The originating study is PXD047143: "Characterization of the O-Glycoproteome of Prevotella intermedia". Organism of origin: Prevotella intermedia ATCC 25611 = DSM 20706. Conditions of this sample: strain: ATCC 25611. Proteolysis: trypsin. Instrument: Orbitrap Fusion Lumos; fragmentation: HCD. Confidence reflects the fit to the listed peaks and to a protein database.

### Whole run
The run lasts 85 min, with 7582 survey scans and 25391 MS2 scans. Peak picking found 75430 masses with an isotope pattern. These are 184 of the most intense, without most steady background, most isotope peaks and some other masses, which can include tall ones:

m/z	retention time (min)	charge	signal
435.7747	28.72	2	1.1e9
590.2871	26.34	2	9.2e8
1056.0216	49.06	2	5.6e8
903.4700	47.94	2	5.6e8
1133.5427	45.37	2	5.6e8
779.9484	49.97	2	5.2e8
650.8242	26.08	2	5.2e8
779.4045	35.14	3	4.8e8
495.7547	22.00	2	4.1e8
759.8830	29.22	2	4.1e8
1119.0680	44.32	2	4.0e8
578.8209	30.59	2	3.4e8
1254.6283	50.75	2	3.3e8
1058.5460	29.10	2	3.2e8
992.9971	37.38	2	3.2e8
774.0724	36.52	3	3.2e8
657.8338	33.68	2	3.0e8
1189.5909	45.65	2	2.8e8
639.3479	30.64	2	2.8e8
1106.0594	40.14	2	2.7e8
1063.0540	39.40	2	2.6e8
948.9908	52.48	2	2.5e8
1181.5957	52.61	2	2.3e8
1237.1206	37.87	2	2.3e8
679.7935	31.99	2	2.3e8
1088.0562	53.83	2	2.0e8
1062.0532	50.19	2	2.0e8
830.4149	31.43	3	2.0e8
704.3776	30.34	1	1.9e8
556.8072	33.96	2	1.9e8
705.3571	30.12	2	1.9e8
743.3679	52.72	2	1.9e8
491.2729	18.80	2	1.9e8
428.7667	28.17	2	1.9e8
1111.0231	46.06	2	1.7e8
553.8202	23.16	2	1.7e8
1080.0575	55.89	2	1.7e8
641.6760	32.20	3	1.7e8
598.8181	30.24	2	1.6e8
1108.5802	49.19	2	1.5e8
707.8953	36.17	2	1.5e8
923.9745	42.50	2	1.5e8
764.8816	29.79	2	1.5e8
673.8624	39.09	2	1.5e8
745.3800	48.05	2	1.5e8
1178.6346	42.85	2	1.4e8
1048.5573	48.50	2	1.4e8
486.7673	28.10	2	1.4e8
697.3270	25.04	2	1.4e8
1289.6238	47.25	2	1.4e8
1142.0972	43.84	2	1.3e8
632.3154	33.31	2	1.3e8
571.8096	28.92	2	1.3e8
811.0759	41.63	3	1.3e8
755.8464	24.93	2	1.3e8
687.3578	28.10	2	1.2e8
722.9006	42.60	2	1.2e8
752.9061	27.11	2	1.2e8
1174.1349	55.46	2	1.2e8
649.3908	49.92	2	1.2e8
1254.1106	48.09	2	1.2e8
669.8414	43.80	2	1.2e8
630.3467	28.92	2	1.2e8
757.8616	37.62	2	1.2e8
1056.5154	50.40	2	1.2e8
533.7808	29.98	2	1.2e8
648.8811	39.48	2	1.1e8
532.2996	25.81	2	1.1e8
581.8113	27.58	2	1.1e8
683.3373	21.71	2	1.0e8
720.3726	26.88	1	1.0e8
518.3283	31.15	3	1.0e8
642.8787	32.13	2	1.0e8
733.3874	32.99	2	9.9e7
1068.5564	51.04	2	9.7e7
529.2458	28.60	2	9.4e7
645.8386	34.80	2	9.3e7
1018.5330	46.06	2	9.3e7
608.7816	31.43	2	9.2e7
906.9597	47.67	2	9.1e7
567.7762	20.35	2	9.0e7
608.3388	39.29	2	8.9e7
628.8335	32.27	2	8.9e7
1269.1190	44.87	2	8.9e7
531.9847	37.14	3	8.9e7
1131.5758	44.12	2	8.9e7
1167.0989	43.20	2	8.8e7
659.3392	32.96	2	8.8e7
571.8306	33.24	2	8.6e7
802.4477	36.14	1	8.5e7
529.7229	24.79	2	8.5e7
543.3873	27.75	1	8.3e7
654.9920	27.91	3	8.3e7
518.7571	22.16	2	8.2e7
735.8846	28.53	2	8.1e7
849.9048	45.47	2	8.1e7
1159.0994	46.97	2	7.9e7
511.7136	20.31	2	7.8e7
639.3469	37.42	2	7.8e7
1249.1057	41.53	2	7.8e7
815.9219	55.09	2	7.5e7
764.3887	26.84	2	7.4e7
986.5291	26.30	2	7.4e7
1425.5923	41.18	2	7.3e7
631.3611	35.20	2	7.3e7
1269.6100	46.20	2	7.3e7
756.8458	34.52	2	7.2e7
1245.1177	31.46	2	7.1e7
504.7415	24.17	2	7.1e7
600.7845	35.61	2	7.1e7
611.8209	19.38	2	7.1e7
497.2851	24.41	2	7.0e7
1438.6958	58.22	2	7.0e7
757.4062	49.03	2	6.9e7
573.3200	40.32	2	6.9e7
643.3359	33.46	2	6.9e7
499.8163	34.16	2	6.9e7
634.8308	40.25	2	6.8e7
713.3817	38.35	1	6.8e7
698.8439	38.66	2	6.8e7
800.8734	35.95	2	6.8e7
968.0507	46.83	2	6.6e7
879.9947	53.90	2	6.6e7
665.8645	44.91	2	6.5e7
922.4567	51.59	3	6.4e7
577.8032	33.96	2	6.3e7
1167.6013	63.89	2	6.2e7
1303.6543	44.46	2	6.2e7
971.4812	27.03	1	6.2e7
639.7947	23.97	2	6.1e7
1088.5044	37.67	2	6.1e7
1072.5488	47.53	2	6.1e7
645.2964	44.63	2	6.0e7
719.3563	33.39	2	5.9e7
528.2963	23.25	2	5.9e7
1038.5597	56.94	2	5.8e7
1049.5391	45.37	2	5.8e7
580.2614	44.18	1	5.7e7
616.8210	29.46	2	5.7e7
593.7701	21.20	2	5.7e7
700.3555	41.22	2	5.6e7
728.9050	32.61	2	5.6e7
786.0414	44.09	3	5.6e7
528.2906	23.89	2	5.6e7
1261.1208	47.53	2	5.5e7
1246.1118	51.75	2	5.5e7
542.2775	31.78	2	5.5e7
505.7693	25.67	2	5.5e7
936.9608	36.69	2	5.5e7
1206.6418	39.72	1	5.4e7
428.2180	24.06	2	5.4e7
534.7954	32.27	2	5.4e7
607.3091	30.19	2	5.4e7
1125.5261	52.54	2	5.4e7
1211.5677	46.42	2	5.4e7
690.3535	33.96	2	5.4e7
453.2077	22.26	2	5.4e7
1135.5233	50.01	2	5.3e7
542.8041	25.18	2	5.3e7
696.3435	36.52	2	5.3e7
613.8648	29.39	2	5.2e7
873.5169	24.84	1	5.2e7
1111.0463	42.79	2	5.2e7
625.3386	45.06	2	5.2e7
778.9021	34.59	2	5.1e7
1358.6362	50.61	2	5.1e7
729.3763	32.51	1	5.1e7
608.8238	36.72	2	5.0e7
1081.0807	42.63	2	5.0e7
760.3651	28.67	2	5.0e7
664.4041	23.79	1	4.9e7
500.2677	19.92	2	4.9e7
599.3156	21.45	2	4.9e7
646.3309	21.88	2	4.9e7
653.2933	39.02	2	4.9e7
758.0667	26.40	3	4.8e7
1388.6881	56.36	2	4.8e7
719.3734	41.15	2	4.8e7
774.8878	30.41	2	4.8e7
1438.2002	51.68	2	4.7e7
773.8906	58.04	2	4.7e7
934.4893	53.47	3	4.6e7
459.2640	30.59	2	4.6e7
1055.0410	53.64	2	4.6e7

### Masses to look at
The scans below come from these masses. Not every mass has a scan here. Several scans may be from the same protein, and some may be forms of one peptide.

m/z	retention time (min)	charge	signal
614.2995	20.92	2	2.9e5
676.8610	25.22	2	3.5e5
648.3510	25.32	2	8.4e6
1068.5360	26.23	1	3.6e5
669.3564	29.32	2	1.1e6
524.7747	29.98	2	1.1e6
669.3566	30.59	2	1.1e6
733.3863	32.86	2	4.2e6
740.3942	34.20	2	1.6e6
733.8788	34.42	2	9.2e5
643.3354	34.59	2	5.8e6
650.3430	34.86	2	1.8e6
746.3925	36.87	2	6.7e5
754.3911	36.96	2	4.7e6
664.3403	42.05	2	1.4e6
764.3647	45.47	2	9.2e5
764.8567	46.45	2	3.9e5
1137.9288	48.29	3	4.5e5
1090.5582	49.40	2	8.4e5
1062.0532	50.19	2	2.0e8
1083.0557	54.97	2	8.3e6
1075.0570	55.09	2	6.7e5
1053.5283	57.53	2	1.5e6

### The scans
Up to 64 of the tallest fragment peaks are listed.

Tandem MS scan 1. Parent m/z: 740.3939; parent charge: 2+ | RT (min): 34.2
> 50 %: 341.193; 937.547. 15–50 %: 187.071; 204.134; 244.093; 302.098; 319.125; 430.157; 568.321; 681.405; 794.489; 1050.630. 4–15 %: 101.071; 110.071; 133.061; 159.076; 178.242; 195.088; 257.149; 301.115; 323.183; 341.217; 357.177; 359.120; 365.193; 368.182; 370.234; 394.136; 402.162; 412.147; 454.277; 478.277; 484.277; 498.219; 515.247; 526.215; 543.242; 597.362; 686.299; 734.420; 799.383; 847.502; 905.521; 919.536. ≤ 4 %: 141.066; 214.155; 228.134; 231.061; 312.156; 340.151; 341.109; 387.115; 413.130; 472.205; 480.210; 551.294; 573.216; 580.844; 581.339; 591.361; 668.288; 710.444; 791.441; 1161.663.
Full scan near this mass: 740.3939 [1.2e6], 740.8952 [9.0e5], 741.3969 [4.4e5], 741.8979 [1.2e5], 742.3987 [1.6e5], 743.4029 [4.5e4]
Suggested sequence: ADDQIE[Methyl]IINIHGK, very likely, 90%
Peaks accounted for: 204.134 is y2; 341.193 is y3; 454.277 is y4; 568.321 is y5; 681.405 is y6; 794.489 is y7; 937.547 is y8; 1050.630 is y9; 187.071 is b2; 302.098 is b3; 430.157 is b4; 543.242 is b5; 686.299 is b6; 799.383 is b7; 323.183 is y3-H2O; 551.294 is y5-NH3; 919.536 is y8-H2O; 1161.663 is y10-NH3; 580.844 is y10-H2O^2; 581.339 is y10-NH3^2; 412.147 is b4-H2O; 413.130 is b4-NH3; 526.215 is b5-NH3; 668.288 is b6-H2O; 159.076 is a2; 402.162 is a4; 515.247 is a5; 195.088 is internal HG; 228.134 is internal IN; 231.061 is internal DD; 244.093 is internal DQ; 257.149 is internal IE[Methyl]; 341.217 is internal IIN; 357.177 is internal DQI; 359.120 is internal DDQ; 365.193 is internal NIH; 370.234 is internal IE[Methyl]I; 472.205 is internal DDQI; 478.277 is internal INIH; 484.277 is internal E[Methyl]IIN; 101.071 is immonium Q; 110.071 is immonium H

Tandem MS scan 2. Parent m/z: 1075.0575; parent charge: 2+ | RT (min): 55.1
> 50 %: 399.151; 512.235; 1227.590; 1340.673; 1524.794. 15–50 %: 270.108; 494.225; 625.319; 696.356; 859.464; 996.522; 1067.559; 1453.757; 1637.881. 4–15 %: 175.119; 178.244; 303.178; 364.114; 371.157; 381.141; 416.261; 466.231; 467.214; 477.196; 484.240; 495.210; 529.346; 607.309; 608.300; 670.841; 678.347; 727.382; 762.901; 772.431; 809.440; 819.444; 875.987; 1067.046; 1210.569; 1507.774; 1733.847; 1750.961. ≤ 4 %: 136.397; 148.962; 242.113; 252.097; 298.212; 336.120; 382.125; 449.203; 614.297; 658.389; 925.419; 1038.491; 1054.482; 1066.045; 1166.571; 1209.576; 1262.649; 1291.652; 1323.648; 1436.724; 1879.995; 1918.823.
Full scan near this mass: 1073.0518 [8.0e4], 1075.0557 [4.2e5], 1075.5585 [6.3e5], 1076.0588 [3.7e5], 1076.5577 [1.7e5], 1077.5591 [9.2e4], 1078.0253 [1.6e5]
Suggested sequence: [Delta:H(2)C(2)]-ENELLALLC[Carbamidomethyl]AHSNEILQR, very likely, 85%; or something else, long shot, 15%
Peaks accounted for: 175.119 is y1; 303.178 is y2; 416.261 is y3; 529.346 is y4; 658.389 is y5; 772.431 is y6; 859.464 is y7; 996.522 is y8; 1067.559 is y9; 1227.590 is y10; 614.297 is y10^2; 1340.673 is y11; 670.841 is y11^2; 1453.757 is y12; 727.382 is y12^2; 1524.794 is y13; 762.901 is y13^2; 1637.881 is y14; 819.444 is y14^2; 1750.961 is y15; 875.987 is y15^2; 1879.995 is y16; 270.108 is b2; 399.151 is b3; 512.235 is b4; 625.319 is b5; 696.356 is b6; 809.440 is b7; 1733.847 is b15; 1209.576 is y10-H2O; 1210.569 is y10-NH3; 1323.648 is y11-NH3; 1436.724 is y12-NH3; 1507.774 is y13-NH3; 252.097 is b2-H2O; 381.141 is b3-H2O; 382.125 is b3-NH3; 494.225 is b4-H2O; 495.210 is b4-NH3; 607.309 is b5-H2O; 678.347 is b6-H2O; 242.113 is a2; 371.157 is a3; 484.240 is a4; 1066.045 is precursor-H2O^2; 298.212 is internal LLA

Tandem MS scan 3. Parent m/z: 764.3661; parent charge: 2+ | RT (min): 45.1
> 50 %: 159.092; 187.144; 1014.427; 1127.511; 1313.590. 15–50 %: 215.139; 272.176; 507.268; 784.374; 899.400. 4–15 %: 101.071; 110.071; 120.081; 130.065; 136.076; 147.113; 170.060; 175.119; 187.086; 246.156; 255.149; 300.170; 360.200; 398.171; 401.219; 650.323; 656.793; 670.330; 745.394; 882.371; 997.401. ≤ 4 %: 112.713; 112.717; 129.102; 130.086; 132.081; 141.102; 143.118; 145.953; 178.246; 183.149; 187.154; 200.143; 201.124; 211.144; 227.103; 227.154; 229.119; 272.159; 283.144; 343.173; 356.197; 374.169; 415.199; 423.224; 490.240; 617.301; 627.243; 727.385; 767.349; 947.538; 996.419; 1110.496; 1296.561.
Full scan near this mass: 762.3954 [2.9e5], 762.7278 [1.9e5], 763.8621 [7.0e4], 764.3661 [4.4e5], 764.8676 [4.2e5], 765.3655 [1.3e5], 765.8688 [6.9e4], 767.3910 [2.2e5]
Suggested sequence: TIWIDDNYFNAR, near certain, 99%
Peaks accounted for: 175.119 is y1; 246.156 is y2; 360.200 is y3; 507.268 is y4; 670.330 is y5; 784.374 is y6; 899.400 is y7; 1014.427 is y8; 1127.511 is y9; 1313.590 is y10; 215.139 is b2; 401.219 is b3; 343.173 is y3-NH3; 490.240 is y4-NH3; 767.349 is y6-NH3; 882.371 is y7-NH3; 996.419 is y8-H2O; 997.401 is y8-NH3; 1296.561 is y10-NH3; 187.144 is a2; 201.124 is internal ID-CO; 229.119 is internal ID; 272.176 is internal IW-CO; 300.170 is internal IW; 415.199 is internal WID; 120.081 is immonium F; 136.076 is immonium Y; 159.092 is immonium W

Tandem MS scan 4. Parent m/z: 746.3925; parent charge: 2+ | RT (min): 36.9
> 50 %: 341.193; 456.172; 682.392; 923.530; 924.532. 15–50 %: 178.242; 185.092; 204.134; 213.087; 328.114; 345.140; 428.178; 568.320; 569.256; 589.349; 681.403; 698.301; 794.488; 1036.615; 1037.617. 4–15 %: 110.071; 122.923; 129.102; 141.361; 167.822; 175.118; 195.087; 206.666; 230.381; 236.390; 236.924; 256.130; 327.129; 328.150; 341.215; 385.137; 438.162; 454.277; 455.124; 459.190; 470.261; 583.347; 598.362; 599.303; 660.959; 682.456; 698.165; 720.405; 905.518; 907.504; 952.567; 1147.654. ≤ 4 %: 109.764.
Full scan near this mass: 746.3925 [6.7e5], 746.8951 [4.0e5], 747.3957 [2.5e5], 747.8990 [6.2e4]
Relative to scan 1, this peptide measures about 12.00 Da heavier. Recurring here: that scan's y2, y3, y4, y5, y6 and y7. Shifted by that mass: that scan's b6 to 698.301.
Suggested sequence: [Delta:H(2)C(2)]-ADDQIEIINIHGK, very likely, 90%
Peaks accounted for: 204.134 is y2; 341.193 is y3; 454.277 is y4; 568.320 is y5; 681.403 is y6; 794.488 is y7; 923.530 is y8; 1036.615 is y9; 213.087 is b2; 328.114 is b3; 456.172 is b4; 569.256 is b5; 698.301 is b6; 129.102 is y1-H2O; 905.518 is y8-H2O; 1147.654 is y10-NH3; 438.162 is b4-H2O; 185.092 is a2; 428.178 is a4; 195.087 is internal HG; 341.215 is internal IIN; 470.261 is internal EIIN; 110.071 is immonium H; 924.532 is y8 isotope; 1037.617 is y9 isotope

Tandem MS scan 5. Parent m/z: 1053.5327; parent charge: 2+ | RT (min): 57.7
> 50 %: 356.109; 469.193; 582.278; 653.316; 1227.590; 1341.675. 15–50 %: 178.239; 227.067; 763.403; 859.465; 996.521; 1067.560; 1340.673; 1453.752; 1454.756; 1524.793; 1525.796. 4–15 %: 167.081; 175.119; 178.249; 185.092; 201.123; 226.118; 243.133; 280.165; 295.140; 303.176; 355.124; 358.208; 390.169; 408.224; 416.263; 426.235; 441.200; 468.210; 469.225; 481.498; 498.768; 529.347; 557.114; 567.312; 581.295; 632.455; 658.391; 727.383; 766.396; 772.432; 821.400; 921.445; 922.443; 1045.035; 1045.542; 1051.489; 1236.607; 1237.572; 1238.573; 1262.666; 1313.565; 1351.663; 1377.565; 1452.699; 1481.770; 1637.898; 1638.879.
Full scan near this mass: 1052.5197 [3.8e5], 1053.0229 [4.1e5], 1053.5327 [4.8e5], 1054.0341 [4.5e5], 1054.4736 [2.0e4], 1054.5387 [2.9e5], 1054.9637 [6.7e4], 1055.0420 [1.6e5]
Relative to scan 2, this peptide measures about 43.05 Da lighter. Shared peaks include scan 2's y7, y8, y9, y10, y11, y12, y12^2 and y13. Shifted by that mass: that scan's b3 to 356.109, b4 to 469.193, b5 to 582.278, b6 to 653.316, b7 to 766.396.
Suggested sequence: EN[Ammonia-loss]ELLALLC[Carbamidomethyl]AHSNEILQR, likely, 70%; or something else, long shot, 30%
Peaks accounted for: 175.119 is y1; 303.176 is y2; 416.263 is y3; 529.347 is y4; 658.391 is y5; 772.432 is y6; 859.465 is y7; 996.521 is y8; 1067.560 is y9; 1227.590 is y10; 1340.673 is y11; 1453.752 is y12; 727.383 is y12^2; 1524.793 is y13; 227.067 is b2; 356.109 is b3; 469.193 is b4; 582.278 is b5; 653.316 is b6; 766.396 is b7; 441.200 is a4; 243.133 is internal EL; 1341.675 is y11 isotope; 1454.756 is y12 isotope; 1525.796 is y13 isotope

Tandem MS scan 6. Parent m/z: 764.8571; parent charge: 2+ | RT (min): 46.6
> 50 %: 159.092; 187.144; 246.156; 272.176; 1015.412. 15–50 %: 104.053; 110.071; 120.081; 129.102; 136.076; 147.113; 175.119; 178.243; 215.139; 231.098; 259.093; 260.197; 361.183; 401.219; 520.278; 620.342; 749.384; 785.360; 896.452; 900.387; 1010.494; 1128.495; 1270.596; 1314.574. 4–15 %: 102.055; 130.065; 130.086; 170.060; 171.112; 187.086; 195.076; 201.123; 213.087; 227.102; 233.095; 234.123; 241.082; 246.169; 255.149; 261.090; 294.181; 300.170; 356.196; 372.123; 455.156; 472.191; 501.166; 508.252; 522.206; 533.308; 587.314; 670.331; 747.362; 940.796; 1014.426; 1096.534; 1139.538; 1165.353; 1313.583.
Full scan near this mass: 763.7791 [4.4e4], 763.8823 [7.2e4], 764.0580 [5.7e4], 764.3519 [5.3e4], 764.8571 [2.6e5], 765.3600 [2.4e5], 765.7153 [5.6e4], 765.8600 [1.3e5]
Against scan 3, this peptide measures about 0.98 Da heavier. Recurring here: that scan's b2, b3, y1 and y2. Shifted by that mass: scan 3's y3 to 361.183, y4 to 508.252, y6 to 785.360, y7 to 900.387, y8 to 1015.412.
Suggested sequence: TIWIDDNYFN[Deamidated]AR, near certain, 98%
Peaks accounted for: 175.119 is y1; 246.156 is y2; 361.183 is y3; 508.252 is y4; 785.360 is y6; 900.387 is y7; 1015.412 is y8; 1128.495 is y9; 1314.574 is y10; 215.139 is b2; 401.219 is b3; 187.144 is a2; 272.176 is internal IW-CO; 300.170 is internal IW; 120.081 is immonium F; 136.076 is immonium Y; 159.092 is immonium W

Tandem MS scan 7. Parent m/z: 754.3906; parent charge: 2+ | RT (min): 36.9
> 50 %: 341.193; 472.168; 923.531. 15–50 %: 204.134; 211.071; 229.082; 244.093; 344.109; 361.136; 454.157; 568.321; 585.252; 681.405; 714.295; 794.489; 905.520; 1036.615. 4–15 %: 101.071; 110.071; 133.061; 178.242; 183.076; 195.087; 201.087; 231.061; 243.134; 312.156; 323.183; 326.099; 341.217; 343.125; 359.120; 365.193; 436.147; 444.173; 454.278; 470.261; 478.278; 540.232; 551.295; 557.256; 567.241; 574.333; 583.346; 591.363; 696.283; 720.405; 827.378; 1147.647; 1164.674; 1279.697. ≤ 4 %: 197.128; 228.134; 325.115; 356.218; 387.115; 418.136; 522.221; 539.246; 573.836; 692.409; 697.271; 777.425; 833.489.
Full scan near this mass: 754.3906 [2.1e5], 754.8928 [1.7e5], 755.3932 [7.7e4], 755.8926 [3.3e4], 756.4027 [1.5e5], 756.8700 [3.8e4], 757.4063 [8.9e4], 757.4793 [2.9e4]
Against scan 4, the neutral mass is about 16.00 Da heavier. Shared peaks include scan 4's y2, y3, y4, y5, y6, y7, y8 and y9. Shifted by that mass: scan 4's b2 to 229.082, b3 to 344.109, b4 to 472.168, b5 to 585.252, b6 to 714.295.
Suggested sequence: [Acetyl]-ADDQIEIINIHGK, likely, 75%; or something else, long shot, 25%
Peaks accounted for: 204.134 is y2; 341.193 is y3; 454.278 is y4; 568.321 is y5; 681.405 is y6; 794.489 is y7; 923.531 is y8; 1036.615 is y9; 1164.674 is y10; 1279.697 is y11; 229.082 is b2; 344.109 is b3; 472.168 is b4; 585.252 is b5; 714.295 is b6; 827.378 is b7; 323.183 is y3-H2O; 551.295 is y5-NH3; 905.520 is y8-H2O; 1147.647 is y10-NH3; 573.836 is y10-H2O^2; 574.333 is y10-NH3^2; 211.071 is b2-H2O; 326.099 is b3-H2O; 454.157 is b4-H2O; 567.241 is b5-H2O; 696.283 is b6-H2O; 697.271 is b6-NH3; 201.087 is a2; 444.173 is a4; 557.256 is a5; 195.087 is internal HG; 228.134 is internal IN; 231.061 is internal DD; 243.134 is internal IE; 244.093 is internal DQ; 341.217 is internal IIN; 356.218 is internal IEI; 359.120 is internal DDQ; 365.193 is internal NIH; 470.261 is internal EIIN; 478.278 is internal INIH; 101.071 is immonium Q; 110.071 is immonium H

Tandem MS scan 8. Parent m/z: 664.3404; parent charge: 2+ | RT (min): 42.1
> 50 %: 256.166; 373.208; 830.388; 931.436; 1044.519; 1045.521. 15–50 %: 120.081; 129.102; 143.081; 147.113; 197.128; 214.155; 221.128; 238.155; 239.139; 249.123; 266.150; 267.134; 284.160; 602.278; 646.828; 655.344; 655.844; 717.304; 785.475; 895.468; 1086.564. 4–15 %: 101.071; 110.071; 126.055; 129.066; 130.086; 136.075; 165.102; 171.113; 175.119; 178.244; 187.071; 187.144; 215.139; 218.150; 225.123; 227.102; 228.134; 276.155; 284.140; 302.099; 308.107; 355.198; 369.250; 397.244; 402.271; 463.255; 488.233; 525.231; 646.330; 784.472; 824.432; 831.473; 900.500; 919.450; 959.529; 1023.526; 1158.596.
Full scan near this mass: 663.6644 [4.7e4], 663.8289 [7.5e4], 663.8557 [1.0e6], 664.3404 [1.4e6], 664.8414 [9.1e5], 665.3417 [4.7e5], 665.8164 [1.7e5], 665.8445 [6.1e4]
Suggested sequence: [Acetyl]-QLLTLDNDPEK, toss-up, 45%; or something else, toss-up, 55%
Peaks accounted for: 147.113 is y1; 276.155 is y2; 373.208 is y3; 488.233 is y4; 602.278 is y5; 717.304 is y6; 830.388 is y7; 931.436 is y8; 1044.519 is y9; 284.160 is b2; 397.244 is b3; 129.102 is y1-H2O; 130.086 is y1-NH3; 355.198 is y3-H2O; 266.150 is b2-H2O; 267.134 is b2-NH3; 143.081 is a1; 256.166 is a2; 369.250 is a3; 187.144 is internal LT-CO; 197.128 is internal LT-H2O; 215.139 is internal LT; 227.102 is internal PE; 101.071 is immonium Q; 1045.521 is y9 isotope

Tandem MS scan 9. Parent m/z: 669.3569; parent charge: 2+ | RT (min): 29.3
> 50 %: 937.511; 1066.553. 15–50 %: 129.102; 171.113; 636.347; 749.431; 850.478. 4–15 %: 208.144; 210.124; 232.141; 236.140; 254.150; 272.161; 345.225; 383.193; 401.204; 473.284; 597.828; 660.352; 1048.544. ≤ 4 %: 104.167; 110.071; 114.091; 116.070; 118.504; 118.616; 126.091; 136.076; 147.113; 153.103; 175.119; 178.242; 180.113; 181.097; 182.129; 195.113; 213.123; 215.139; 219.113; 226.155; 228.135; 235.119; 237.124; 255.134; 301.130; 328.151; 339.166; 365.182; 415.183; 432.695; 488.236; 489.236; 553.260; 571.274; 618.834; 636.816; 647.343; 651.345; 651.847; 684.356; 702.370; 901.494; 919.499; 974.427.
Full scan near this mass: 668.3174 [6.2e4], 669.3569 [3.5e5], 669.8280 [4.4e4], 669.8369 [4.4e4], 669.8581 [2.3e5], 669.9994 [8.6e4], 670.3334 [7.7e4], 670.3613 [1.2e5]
Suggested sequence: [Acetyl]-TKESTLYQIGR, very likely, 85%; or something else, long shot, 15%
Peaks accounted for: 175.119 is y1; 232.141 is y2; 345.225 is y3; 473.284 is y4; 636.347 is y5; 749.431 is y6; 850.478 is y7; 937.511 is y8; 1066.553 is y9; 597.828 is y10^2; 272.161 is b2; 401.204 is b3; 488.236 is b4; 702.370 is b6; 919.499 is y8-H2O; 1048.544 is y9-H2O; 254.150 is b2-H2O; 255.134 is b2-NH3; 383.193 is b3-H2O; 571.274 is b5-H2O; 684.356 is b6-H2O; 116.070 is a1; 660.352 is precursor-H2O^2; 171.113 is internal IG; 215.139 is internal TL; 136.076 is immonium Y

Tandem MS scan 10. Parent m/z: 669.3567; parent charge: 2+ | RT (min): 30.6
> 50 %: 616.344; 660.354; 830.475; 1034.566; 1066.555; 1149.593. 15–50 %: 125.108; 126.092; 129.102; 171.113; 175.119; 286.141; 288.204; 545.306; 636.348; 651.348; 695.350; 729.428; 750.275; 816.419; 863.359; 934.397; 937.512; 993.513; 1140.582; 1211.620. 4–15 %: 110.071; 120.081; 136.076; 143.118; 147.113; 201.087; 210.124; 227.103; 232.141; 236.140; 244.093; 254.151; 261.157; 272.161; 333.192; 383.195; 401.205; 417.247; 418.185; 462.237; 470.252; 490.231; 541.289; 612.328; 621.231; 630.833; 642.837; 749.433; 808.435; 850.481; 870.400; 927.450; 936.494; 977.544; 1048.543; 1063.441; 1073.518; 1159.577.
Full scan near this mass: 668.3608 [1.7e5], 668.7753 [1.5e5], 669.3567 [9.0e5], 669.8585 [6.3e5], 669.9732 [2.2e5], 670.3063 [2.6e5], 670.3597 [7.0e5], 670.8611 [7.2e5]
Same precursor as scan 9. The peaks in common include scan 9's b3, y1, y2, y5, y6, y7, y8 and y9.
Suggested sequence: [Acetyl]-TKESTLYQIGR, very likely, 85%; or TK[Acetyl]ESTLYQIGR, long shot, 5%
The peaks do not settle the modification site.
Peaks accounted for (top candidate): 175.119 is y1; 232.141 is y2; 636.348 is y5; 749.433 is y6; 850.481 is y7; 937.512 is y8; 1066.555 is y9; 272.161 is b2; 401.205 is b3; 1048.543 is y9-H2O; 254.151 is b2-H2O; 383.195 is b3-H2O; 286.141 is b5-H2O^2; 660.354 is precursor-H2O^2; 462.237 is internal YQIG; 136.076 is immonium Y

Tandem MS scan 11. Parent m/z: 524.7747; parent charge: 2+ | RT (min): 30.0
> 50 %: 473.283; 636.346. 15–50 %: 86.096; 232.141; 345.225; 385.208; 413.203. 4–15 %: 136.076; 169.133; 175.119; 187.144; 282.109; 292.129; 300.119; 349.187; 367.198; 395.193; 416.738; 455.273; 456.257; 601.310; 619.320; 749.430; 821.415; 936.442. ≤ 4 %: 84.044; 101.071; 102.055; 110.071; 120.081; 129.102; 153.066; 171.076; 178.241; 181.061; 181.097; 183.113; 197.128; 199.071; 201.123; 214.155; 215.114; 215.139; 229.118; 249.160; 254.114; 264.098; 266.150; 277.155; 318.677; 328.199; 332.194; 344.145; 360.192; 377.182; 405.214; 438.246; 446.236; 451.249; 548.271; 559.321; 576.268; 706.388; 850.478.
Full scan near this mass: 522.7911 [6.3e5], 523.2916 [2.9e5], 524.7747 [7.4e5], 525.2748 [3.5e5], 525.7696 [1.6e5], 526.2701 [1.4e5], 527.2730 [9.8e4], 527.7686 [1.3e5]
Suggested sequence: ES[Dehydrated]TLYQIGR, toss-up, 45%; or E[Dehydrated]STLYQIGR, toss-up, 40%
The peaks do not settle the modification site.
Peaks accounted for (top candidate): 175.119 is y1; 232.141 is y2; 345.225 is y3; 473.283 is y4; 636.346 is y5; 318.677 is y5^2; 749.430 is y6; 850.478 is y7; 199.071 is b2; 300.119 is b3; 413.203 is b4; 576.268 is b5; 215.114 is y2-NH3; 328.199 is y3-NH3; 455.273 is y4-H2O; 456.257 is y4-NH3; 619.320 is y5-NH3; 416.738 is y7-H2O^2; 451.249 is y8-H2O^2; 181.061 is b2-H2O; 282.109 is b3-H2O; 395.193 is b4-H2O; 102.055 is a1; 171.076 is a2; 385.208 is a4; 548.271 is a5; 187.144 is internal TL-CO; 197.128 is internal TL-H2O; 215.139 is internal TL; 249.160 is internal LY-CO; 277.155 is internal LY; 292.129 is internal YQ; 405.214 is internal LYQ; 84.044 is immonium E-H2O; 86.096 is immonium L/I; 101.071 is immonium Q; 136.076 is immonium Y

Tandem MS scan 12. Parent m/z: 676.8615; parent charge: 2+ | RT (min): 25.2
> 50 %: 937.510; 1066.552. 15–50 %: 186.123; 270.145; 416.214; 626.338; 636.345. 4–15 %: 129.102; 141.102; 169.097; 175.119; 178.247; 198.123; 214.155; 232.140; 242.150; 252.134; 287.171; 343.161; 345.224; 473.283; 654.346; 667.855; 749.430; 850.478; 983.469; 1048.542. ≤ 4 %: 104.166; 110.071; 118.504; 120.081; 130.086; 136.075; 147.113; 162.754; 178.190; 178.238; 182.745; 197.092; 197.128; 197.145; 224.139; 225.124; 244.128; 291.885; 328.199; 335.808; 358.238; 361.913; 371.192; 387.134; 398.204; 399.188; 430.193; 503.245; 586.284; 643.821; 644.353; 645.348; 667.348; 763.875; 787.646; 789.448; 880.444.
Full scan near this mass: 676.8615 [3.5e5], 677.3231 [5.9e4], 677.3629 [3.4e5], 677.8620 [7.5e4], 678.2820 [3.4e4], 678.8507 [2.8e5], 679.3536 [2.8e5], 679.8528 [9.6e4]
Against scan 9, this peptide measures about 15.01 Da heavier. The peaks in common include scan 9's y2, y3, y4, y5, y6, y7, y8 and y9. Shifted by that mass: scan 9's b2 to 287.171, b3 to 416.214, b4 to 503.245.
Suggested sequence: TK[Carbamidomethyl]ESTLYQIGR, likely, 75%; or something else, long shot, 25%
Peaks accounted for: 175.119 is y1; 232.140 is y2; 345.224 is y3; 473.283 is y4; 636.345 is y5; 749.430 is y6; 850.478 is y7; 937.510 is y8; 1066.552 is y9; 626.338 is y10^2; 287.171 is b2; 416.214 is b3; 503.245 is b4; 880.444 is b7; 328.199 is y3-NH3; 1048.542 is y9-H2O; 270.145 is b2-NH3; 398.204 is b3-H2O; 399.188 is b3-NH3; 586.284 is b5-H2O; 667.855 is precursor-H2O^2; 214.155 is internal QI-CO; 242.150 is internal QI; 136.075 is immonium Y

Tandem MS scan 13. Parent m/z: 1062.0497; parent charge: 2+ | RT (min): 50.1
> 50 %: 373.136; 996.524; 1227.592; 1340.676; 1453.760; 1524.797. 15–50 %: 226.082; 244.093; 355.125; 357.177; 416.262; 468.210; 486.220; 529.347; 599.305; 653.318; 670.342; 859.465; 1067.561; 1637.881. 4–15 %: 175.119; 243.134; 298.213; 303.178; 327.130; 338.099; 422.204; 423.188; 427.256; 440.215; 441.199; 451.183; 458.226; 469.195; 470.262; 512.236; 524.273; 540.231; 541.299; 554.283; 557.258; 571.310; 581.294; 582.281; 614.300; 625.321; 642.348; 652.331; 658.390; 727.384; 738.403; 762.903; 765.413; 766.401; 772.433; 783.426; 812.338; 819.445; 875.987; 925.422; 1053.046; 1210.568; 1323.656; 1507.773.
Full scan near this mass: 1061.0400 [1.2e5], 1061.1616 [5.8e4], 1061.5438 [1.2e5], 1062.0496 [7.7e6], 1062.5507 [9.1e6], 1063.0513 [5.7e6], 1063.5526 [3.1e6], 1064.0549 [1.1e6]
Against scan 2, this peptide measures about 26.02 Da lighter. Recurring here: scan 2's y11, y12, y12^2, y13, y13^2, y14, y14^2 and y15^2. Shifted by that mass: that scan's b2 to 244.093, b3 to 373.136, b4 to 486.220, b5 to 599.305, b6 to 670.342.
Suggested sequence: ENELLALLC[Carbamidomethyl]AHSNEILQR, near certain, 99%
Peaks accounted for: 175.119 is y1; 303.178 is y2; 416.262 is y3; 529.347 is y4; 658.390 is y5; 772.433 is y6; 859.465 is y7; 996.524 is y8; 1067.561 is y9; 1227.592 is y10; 614.300 is y10^2; 1340.676 is y11; 1453.760 is y12; 727.384 is y12^2; 1524.797 is y13; 762.903 is y13^2; 1637.881 is y14; 819.445 is y14^2; 875.987 is y15^2; 244.093 is b2; 373.136 is b3; 486.220 is b4; 599.305 is b5; 670.342 is b6; 783.426 is b7; 1210.568 is y10-NH3; 1323.656 is y11-NH3; 1507.773 is y13-NH3; 226.082 is b2-H2O; 355.125 is b3-H2O; 468.210 is b4-H2O; 469.195 is b4-NH3; 581.294 is b5-H2O; 582.281 is b5-NH3; 652.331 is b6-H2O; 653.318 is b6-NH3; 765.413 is b7-H2O; 766.401 is b7-NH3; 458.226 is a4; 571.310 is a5; 642.348 is a6; 1053.046 is precursor-H2O^2; 243.134 is internal EL; 298.213 is internal LLA; 357.177 is internal NEL; 427.256 is internal ELLA; 470.262 is internal NELL

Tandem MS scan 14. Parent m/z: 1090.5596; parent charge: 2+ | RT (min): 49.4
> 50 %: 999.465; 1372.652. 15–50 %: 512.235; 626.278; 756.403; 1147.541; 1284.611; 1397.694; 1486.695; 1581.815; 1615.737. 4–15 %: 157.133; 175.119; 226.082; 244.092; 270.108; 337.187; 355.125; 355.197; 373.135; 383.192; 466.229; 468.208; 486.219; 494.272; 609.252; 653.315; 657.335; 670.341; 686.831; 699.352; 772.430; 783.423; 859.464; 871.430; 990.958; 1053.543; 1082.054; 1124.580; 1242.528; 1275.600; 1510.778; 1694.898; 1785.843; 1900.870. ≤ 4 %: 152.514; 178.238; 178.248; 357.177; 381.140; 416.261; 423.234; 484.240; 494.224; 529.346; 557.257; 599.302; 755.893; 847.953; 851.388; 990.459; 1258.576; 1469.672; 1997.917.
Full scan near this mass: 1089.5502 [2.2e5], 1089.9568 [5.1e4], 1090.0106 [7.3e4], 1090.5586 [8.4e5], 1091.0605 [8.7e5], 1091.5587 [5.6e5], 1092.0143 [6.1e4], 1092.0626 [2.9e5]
Against scan 13, the neutral mass is about 57.02 Da heavier. Recurring here: that scan's b5, b6, b7, y1, y3, y4, y6 and y7. Moved by the same mass: scan 13's y8 to 1053.543, y9 to 1124.580, y10 to 1284.611, y11 to 1397.694, y12 to 1510.778.
Suggested sequence: ENELLALLC[Carbamidomethyl]AH[Carbamidomethyl]SNEILQR, very likely, 90%
Peaks accounted for: 175.119 is y1; 416.261 is y3; 529.346 is y4; 772.430 is y6; 859.464 is y7; 1053.543 is y8; 1124.580 is y9; 1284.611 is y10; 1397.694 is y11; 699.352 is y11^2; 1510.778 is y12; 755.893 is y12^2; 1581.815 is y13; 1694.898 is y14; 847.953 is y14^2; 244.092 is b2; 373.135 is b3; 486.219 is b4; 599.302 is b5; 670.341 is b6; 783.423 is b7; 226.082 is b2-H2O; 355.125 is b3-H2O; 468.208 is b4-H2O; 653.315 is b6-NH3; 1082.054 is precursor-NH3^2; 357.177 is internal NEL

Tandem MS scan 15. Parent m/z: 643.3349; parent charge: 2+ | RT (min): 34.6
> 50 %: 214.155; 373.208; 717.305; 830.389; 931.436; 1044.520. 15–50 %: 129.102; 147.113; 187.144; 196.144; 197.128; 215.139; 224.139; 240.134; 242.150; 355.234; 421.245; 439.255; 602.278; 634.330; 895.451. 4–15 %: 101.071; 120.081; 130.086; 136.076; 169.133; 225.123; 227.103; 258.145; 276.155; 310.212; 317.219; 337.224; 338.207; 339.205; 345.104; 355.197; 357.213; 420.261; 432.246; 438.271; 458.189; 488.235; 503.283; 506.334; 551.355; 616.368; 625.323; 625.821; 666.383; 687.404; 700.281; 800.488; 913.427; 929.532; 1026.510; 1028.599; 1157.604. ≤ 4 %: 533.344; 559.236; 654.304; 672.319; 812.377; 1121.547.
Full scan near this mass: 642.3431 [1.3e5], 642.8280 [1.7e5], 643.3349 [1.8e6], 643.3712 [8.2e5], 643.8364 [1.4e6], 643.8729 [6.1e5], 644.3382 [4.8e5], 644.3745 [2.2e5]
Suggested sequence: QLLTLDNDPEK, near certain, 99%
Peaks accounted for: 147.113 is y1; 276.155 is y2; 373.208 is y3; 488.235 is y4; 602.278 is y5; 717.305 is y6; 830.389 is y7; 931.436 is y8; 1044.520 is y9; 1157.604 is y10; 242.150 is b2; 355.234 is b3; 129.102 is y1-H2O; 130.086 is y1-NH3; 258.145 is y2-H2O; 355.197 is y3-H2O; 700.281 is y6-NH3; 812.377 is y7-H2O; 913.427 is y8-H2O; 1026.510 is y9-H2O; 224.139 is b2-H2O; 225.123 is b2-NH3; 337.224 is b3-H2O; 338.207 is b3-NH3; 438.271 is b4-H2O; 439.255 is b4-NH3; 551.355 is b5-H2O; 666.383 is b6-H2O; 895.451 is b8-H2O; 1121.547 is b10-H2O; 101.071 is a1; 214.155 is a2; 634.330 is precursor-H2O^2; 187.144 is internal LT-CO; 197.128 is internal LT-H2O; 215.139 is internal LT; 227.103 is internal PE; 345.104 is internal DND; 458.189 is internal LDND

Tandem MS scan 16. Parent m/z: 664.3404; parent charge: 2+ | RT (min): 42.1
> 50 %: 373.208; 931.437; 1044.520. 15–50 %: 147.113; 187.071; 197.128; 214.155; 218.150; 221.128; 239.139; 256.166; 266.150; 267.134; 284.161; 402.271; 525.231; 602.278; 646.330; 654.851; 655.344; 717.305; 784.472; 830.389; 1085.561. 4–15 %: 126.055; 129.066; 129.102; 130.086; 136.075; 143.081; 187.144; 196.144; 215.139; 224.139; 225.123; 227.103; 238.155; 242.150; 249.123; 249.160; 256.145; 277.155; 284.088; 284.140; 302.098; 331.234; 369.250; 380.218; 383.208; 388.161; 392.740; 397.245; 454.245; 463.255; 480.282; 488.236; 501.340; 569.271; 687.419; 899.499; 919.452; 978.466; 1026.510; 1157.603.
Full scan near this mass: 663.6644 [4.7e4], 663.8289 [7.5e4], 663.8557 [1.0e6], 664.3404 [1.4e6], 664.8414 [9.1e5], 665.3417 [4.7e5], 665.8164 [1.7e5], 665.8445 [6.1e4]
Suggested sequence: [Acetyl]-QLLTLDNDPEK, toss-up, 50%; or something else, toss-up, 50%
Peaks accounted for: 147.113 is y1; 373.208 is y3; 488.236 is y4; 602.278 is y5; 717.305 is y6; 830.389 is y7; 931.437 is y8; 1044.520 is y9; 1157.603 is y10; 284.161 is b2; 397.245 is b3; 129.102 is y1-H2O; 130.086 is y1-NH3; 1026.510 is y9-H2O; 266.150 is b2-H2O; 267.134 is b2-NH3; 380.218 is b3-NH3; 480.282 is b4-H2O; 143.081 is a1; 256.166 is a2; 369.250 is a3; 187.144 is internal LT-CO; 197.128 is internal LT-H2O; 215.139 is internal LT; 227.103 is internal PE

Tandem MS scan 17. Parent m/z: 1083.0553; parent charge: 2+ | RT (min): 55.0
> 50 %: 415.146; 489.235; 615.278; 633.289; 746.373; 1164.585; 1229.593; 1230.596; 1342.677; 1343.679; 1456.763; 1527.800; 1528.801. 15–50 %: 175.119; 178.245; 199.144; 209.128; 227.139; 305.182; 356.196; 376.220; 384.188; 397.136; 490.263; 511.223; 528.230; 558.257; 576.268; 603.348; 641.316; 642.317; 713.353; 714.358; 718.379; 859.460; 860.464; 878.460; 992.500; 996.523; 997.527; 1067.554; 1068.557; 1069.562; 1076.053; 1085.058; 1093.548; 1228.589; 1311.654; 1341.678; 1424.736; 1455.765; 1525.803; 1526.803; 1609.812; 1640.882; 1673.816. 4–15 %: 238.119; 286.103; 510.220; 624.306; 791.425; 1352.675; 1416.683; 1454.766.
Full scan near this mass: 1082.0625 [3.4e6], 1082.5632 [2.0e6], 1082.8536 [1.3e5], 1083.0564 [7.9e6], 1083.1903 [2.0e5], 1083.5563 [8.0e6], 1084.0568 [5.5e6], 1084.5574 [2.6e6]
Relative to scan 13, this peptide measures about 42.01 Da heavier. The peaks in common include scan 13's y1, y7, y8 and y9. Moved by the same mass: scan 13's b2 to 286.103, b3 to 415.146, b4 to 528.230, b5 to 641.316.
Suggested sequence: [Acetyl]-ENELLALLC[Carbamidomethyl]AHSNEILQR, very likely, 90%
Peaks accounted for: 175.119 is y1; 859.460 is y7; 996.523 is y8; 1067.554 is y9; 997.527 is y17^2; 286.103 is b2; 415.146 is b3; 528.230 is b4; 641.316 is b5; 718.379 is y12-H2O^2; 397.136 is b3-H2O; 510.220 is b4-H2O; 1068.557 is y9 isotope

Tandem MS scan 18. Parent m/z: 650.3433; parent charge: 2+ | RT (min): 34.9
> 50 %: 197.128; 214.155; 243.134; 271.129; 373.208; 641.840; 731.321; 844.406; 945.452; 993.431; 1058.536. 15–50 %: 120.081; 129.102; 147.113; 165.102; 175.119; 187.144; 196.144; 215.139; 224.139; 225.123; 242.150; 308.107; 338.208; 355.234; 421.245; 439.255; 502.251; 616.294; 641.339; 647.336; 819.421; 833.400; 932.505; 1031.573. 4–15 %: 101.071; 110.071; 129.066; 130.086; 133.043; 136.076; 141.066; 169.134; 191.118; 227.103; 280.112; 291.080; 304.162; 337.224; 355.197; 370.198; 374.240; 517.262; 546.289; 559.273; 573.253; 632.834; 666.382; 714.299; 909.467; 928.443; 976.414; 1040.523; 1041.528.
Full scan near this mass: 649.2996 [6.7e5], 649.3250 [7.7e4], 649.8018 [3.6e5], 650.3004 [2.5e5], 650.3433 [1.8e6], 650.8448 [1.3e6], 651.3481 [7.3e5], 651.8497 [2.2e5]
Suggested sequence: no peptide assigned

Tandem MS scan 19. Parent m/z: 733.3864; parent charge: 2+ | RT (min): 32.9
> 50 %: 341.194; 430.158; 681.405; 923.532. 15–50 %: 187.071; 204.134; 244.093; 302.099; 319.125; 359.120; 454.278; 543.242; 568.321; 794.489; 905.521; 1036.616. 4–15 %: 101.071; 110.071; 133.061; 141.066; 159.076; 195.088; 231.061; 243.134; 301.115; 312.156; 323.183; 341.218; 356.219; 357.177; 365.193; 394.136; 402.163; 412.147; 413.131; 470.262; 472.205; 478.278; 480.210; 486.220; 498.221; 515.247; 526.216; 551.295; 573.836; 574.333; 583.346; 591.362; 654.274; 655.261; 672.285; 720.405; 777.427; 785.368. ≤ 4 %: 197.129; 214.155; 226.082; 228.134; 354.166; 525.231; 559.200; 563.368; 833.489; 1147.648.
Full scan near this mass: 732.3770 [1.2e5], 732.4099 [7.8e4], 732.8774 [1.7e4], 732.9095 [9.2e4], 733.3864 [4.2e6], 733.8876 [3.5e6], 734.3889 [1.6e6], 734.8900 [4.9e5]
Compared with scan 1, this peptide measures about 14.02 Da lighter. Recurring here: scan 1's b4, b5, y2, y3, y4, y5, y6 and y7. Shifted by that mass: scan 1's b6 to 672.285, b7 to 785.368, y8 to 923.532, y9 to 1036.616.
Suggested sequence: ADDQIEIINIHGK, near certain, 99%
Peaks accounted for: 204.134 is y2; 341.194 is y3; 454.278 is y4; 568.321 is y5; 681.405 is y6; 794.489 is y7; 923.532 is y8; 1036.616 is y9; 187.071 is b2; 302.099 is b3; 430.158 is b4; 543.242 is b5; 672.285 is b6; 785.368 is b7; 323.183 is y3-H2O; 551.295 is y5-NH3; 905.521 is y8-H2O; 1147.648 is y10-NH3; 573.836 is y10-H2O^2; 574.333 is y10-NH3^2; 412.147 is b4-H2O; 413.131 is b4-NH3; 525.231 is b5-H2O; 526.216 is b5-NH3; 654.274 is b6-H2O; 655.261 is b6-NH3; 159.076 is a2; 402.163 is a4; 515.247 is a5; 195.088 is internal HG; 228.134 is internal IN; 231.061 is internal DD; 243.134 is internal IE; 244.093 is internal DQ; 341.218 is internal IIN; 356.219 is internal IEI; 357.177 is internal DQI; 359.120 is internal DDQ; 365.193 is internal NIH; 470.262 is internal EIIN; 472.205 is internal DDQI; 478.278 is internal INIH; 486.220 is internal DQIE; 101.071 is immonium Q; 110.071 is immonium H

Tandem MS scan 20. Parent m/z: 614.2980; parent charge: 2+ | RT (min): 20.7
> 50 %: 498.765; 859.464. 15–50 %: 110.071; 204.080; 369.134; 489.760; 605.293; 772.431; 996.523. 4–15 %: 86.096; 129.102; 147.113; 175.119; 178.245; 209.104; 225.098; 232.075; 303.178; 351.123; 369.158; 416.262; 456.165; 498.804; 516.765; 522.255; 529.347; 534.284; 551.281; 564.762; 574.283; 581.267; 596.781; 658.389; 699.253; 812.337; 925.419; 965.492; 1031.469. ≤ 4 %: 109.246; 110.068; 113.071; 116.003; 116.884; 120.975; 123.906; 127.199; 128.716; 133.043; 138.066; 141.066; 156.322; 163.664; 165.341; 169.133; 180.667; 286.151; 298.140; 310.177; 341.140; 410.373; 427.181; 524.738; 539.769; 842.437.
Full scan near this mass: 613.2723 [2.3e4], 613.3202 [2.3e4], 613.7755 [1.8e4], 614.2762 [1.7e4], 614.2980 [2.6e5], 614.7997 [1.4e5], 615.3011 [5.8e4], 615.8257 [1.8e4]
Against scan 13, this peptide measures about 895.50 Da lighter. The peaks in common include scan 13's y1, y2, y3, y4, y5, y6, y7 and y8.
Suggested sequence: C[Carbamidomethyl]AHSNEILQR, near certain, 99%
Peaks accounted for: 175.119 is y1; 303.178 is y2; 416.262 is y3; 529.347 is y4; 658.389 is y5; 772.431 is y6; 859.464 is y7; 996.523 is y8; 498.765 is y8^2; 534.284 is y9^2; 232.075 is b2; 369.134 is b3; 456.165 is b4; 699.253 is b6; 812.337 is b7; 925.419 is b8; 286.151 is y2-NH3; 842.437 is y7-NH3; 489.760 is y8-H2O^2; 351.123 is b3-H2O; 133.043 is a1; 204.080 is a2; 341.140 is a3; 605.293 is precursor-H2O^2; 209.104 is internal AH; 225.098 is internal HS; 86.096 is immonium L/I; 110.071 is immonium H

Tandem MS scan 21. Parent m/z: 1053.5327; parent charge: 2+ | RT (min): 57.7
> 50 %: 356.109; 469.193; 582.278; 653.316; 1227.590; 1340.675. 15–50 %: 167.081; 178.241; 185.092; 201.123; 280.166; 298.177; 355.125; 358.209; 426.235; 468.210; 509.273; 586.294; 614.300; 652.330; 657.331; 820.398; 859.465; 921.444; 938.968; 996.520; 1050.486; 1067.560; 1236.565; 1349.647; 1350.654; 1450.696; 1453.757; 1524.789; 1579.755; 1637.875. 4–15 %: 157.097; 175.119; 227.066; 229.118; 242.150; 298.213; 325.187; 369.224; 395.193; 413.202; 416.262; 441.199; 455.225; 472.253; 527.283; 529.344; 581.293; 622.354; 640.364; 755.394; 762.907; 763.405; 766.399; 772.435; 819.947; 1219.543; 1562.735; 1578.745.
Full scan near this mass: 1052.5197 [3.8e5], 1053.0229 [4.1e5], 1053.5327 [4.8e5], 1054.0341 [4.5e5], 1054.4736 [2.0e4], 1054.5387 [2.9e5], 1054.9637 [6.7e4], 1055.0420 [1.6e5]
Against scan 13, this peptide measures about 17.03 Da lighter. The peaks in common include that scan's y9, y10, y10^2, y11, y12, y13, y13^2 and y14. Shifted by that mass: scan 13's b2 to 227.066, b3 to 356.109, b4 to 469.193, b5 to 582.278, b6 to 653.316.
Suggested sequence: EN[Ammonia-loss]ELLALLC[Carbamidomethyl]AHSNEILQR, likely, 70%; or something else, long shot, 30%
Peaks accounted for: 175.119 is y1; 416.262 is y3; 529.344 is y4; 772.435 is y6; 859.465 is y7; 996.520 is y8; 1067.560 is y9; 1227.590 is y10; 614.300 is y10^2; 1340.675 is y11; 1453.757 is y12; 1524.789 is y13; 762.907 is y13^2; 1637.875 is y14; 227.066 is b2; 356.109 is b3; 469.193 is b4; 582.278 is b5; 653.316 is b6; 766.399 is b7; 441.199 is a4; 242.150 is internal LQ; 298.213 is internal LLA; 763.405 is y13^2 isotope

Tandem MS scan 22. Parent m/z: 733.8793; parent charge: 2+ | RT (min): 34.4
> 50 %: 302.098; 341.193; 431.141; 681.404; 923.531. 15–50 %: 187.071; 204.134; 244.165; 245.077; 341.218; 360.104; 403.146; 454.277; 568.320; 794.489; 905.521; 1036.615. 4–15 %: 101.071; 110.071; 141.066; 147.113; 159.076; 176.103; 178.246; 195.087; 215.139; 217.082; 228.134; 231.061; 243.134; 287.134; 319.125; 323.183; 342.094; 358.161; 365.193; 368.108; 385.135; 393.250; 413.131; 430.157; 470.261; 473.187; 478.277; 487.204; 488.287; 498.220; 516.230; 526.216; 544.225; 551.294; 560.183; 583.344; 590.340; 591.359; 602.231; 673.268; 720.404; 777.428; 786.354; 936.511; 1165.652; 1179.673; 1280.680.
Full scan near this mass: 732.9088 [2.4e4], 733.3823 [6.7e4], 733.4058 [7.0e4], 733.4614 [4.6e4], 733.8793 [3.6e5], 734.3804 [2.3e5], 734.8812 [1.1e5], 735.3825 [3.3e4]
Relative to scan 19, this peptide measures about 0.99 Da heavier. Shared peaks include scan 19's y2, y3, y4, y5, y6, y7, y8 and y9. Moved by the same mass: scan 19's b4 to 431.141, b5 to 544.225, b6 to 673.268, b7 to 786.354.
Suggested sequence: ADDQ[Deamidated]IEIINIHGK, near certain, 99%
Peaks accounted for: 147.113 is y1; 204.134 is y2; 341.193 is y3; 454.277 is y4; 568.320 is y5; 681.404 is y6; 794.489 is y7; 923.531 is y8; 1036.615 is y9; 1165.652 is y10; 1280.680 is y11; 187.071 is b2; 302.098 is b3; 431.141 is b4; 544.225 is b5; 673.268 is b6; 786.354 is b7; 323.183 is y3-H2O; 551.294 is y5-NH3; 905.521 is y8-H2O; 413.131 is b4-H2O; 526.216 is b5-H2O; 159.076 is a2; 403.146 is a4; 516.230 is a5; 195.087 is internal HG; 215.139 is internal Q[Deamidated]I-CO; 217.082 is internal DQ[Deamidated]-CO; 228.134 is internal IN; 231.061 is internal DD; 243.134 is internal Q[Deamidated]I; 245.077 is internal DQ[Deamidated]; 341.218 is internal IIN; 358.161 is internal DQ[Deamidated]I; 360.104 is internal DDQ[Deamidated]; 365.193 is internal NIH; 470.261 is internal EIIN; 473.187 is internal DDQ[Deamidated]I; 478.277 is internal INIH; 487.204 is internal DQ[Deamidated]IE; 110.071 is immonium H

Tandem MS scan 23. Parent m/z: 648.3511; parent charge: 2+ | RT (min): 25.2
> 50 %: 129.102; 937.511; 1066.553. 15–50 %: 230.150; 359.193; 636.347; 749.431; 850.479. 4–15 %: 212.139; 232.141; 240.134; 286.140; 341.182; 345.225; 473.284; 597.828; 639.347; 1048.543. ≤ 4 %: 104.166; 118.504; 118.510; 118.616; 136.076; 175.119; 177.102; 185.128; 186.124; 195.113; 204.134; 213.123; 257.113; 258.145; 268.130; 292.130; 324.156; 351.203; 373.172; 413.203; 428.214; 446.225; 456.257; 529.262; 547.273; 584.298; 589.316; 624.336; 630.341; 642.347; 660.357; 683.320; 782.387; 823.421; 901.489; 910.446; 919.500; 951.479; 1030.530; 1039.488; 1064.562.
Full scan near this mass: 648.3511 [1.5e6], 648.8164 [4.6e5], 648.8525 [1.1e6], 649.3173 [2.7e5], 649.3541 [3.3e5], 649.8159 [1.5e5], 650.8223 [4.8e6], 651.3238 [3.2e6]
Against scan 10, the neutral mass is about 42.01 Da lighter. Shared peaks include that scan's y1, y2, y5, y6, y7, y8 and y9. Moved by the same mass: that scan's b2 to 230.150, b3 to 359.193.
Suggested sequence: TKESTLYQIGR, near certain, 99%
Peaks accounted for: 175.119 is y1; 232.141 is y2; 345.225 is y3; 473.284 is y4; 636.347 is y5; 749.431 is y6; 850.479 is y7; 937.511 is y8; 1066.553 is y9; 597.828 is y10^2; 230.150 is b2; 359.193 is b3; 446.225 is b4; 547.273 is b5; 660.357 is b6; 823.421 is b7; 951.479 is b8; 1064.562 is b9; 456.257 is y4-NH3; 919.500 is y8-H2O; 1048.543 is y9-H2O; 589.316 is y10-NH3^2; 212.139 is b2-H2O; 213.123 is b2-NH3; 341.182 is b3-H2O; 428.214 is b4-H2O; 529.262 is b5-H2O; 642.347 is b6-H2O; 639.347 is precursor-H2O^2; 240.134 is internal KE-H2O; 258.145 is internal KE; 292.130 is internal YQ; 136.076 is immonium Y

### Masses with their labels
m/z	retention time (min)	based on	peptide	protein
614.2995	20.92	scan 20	C[Carbamidomethyl]AHSNEILQR	DNA-binding response regulator (A0A0H5B153)
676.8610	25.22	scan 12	TK[Carbamidomethyl]ESTLYQIGR (uncertain)	DNA-binding response regulator (A0A0H5B153), if the peptide is right
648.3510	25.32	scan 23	TKESTLYQIGR	DNA-binding response regulator (A0A0H5B153)
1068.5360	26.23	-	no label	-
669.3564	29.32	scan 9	[Acetyl]-TKESTLYQIGR	DNA-binding response regulator (A0A0H5B153)
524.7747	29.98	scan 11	ES[Dehydrated]TLYQIGR (site uncertain)	DNA-binding response regulator (A0A0H5B153)
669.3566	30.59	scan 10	[Acetyl]-TKESTLYQIGR (site uncertain)	DNA-binding response regulator (A0A0H5B153)
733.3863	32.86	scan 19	ADDQIEIINIHGK	DNA-binding response regulator (A0A0H5B153)
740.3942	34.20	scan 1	ADDQIE[Methyl]IINIHGK	DNA-binding response regulator (A0A0H5B153)
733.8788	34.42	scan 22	ADDQ[Deamidated]IEIINIHGK	DNA-binding response regulator (A0A0H5B153)
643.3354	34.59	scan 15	QLLTLDNDPEK	DNA-binding response regulator (A0A0H5B153)
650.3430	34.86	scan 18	no label	-
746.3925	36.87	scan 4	[Delta:H(2)C(2)]-ADDQIEIINIHGK	DNA-binding response regulator (A0A0H5B153)
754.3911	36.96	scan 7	[Acetyl]-ADDQIEIINIHGK (uncertain)	DNA-binding response regulator (A0A0H5B153), if the peptide is right
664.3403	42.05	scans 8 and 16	[Acetyl]-QLLTLDNDPEK (only a guess)	DNA-binding response regulator (A0A0H5B153), if the peptide is right
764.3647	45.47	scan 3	TIWIDDNYFNAR	DNA-binding response regulator (A0A0H5B153)
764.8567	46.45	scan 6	TIWIDDNYFN[Deamidated]AR	DNA-binding response regulator (A0A0H5B153)
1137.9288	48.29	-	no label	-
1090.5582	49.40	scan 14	ENELLALLC[Carbamidomethyl]AH[Carbamidomethyl]SNEILQR	DNA-binding response regulator (A0A0H5B153)
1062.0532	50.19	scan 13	ENELLALLC[Carbamidomethyl]AHSNEILQR	DNA-binding response regulator (A0A0H5B153)
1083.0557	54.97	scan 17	[Acetyl]-ENELLALLC[Carbamidomethyl]AHSNEILQR	DNA-binding response regulator (A0A0H5B153)
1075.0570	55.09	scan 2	[Delta:H(2)C(2)]-ENELLALLC[Carbamidomethyl]AHSNEILQR	DNA-binding response regulator (A0A0H5B153)
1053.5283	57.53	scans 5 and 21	EN[Ammonia-loss]ELLALLC[Carbamidomethyl]AHSNEILQR (uncertain)	DNA-binding response regulator (A0A0H5B153), if the peptide is right

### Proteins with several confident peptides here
- Scans 1, 2, 3, 4, 6, 9, 10, 11, 13, 14, 15, 17, 19, 20, 22 and 23: 7 peptides of DNA-binding response regulator (CLI71_02130, A0A0H5B153). These scans cover residues 128-138, 146-156, 164-181, 187-198 and 213-225 of its 235 residues. Scans 5, 7, 8, 12, 16 and 21 may belong here too.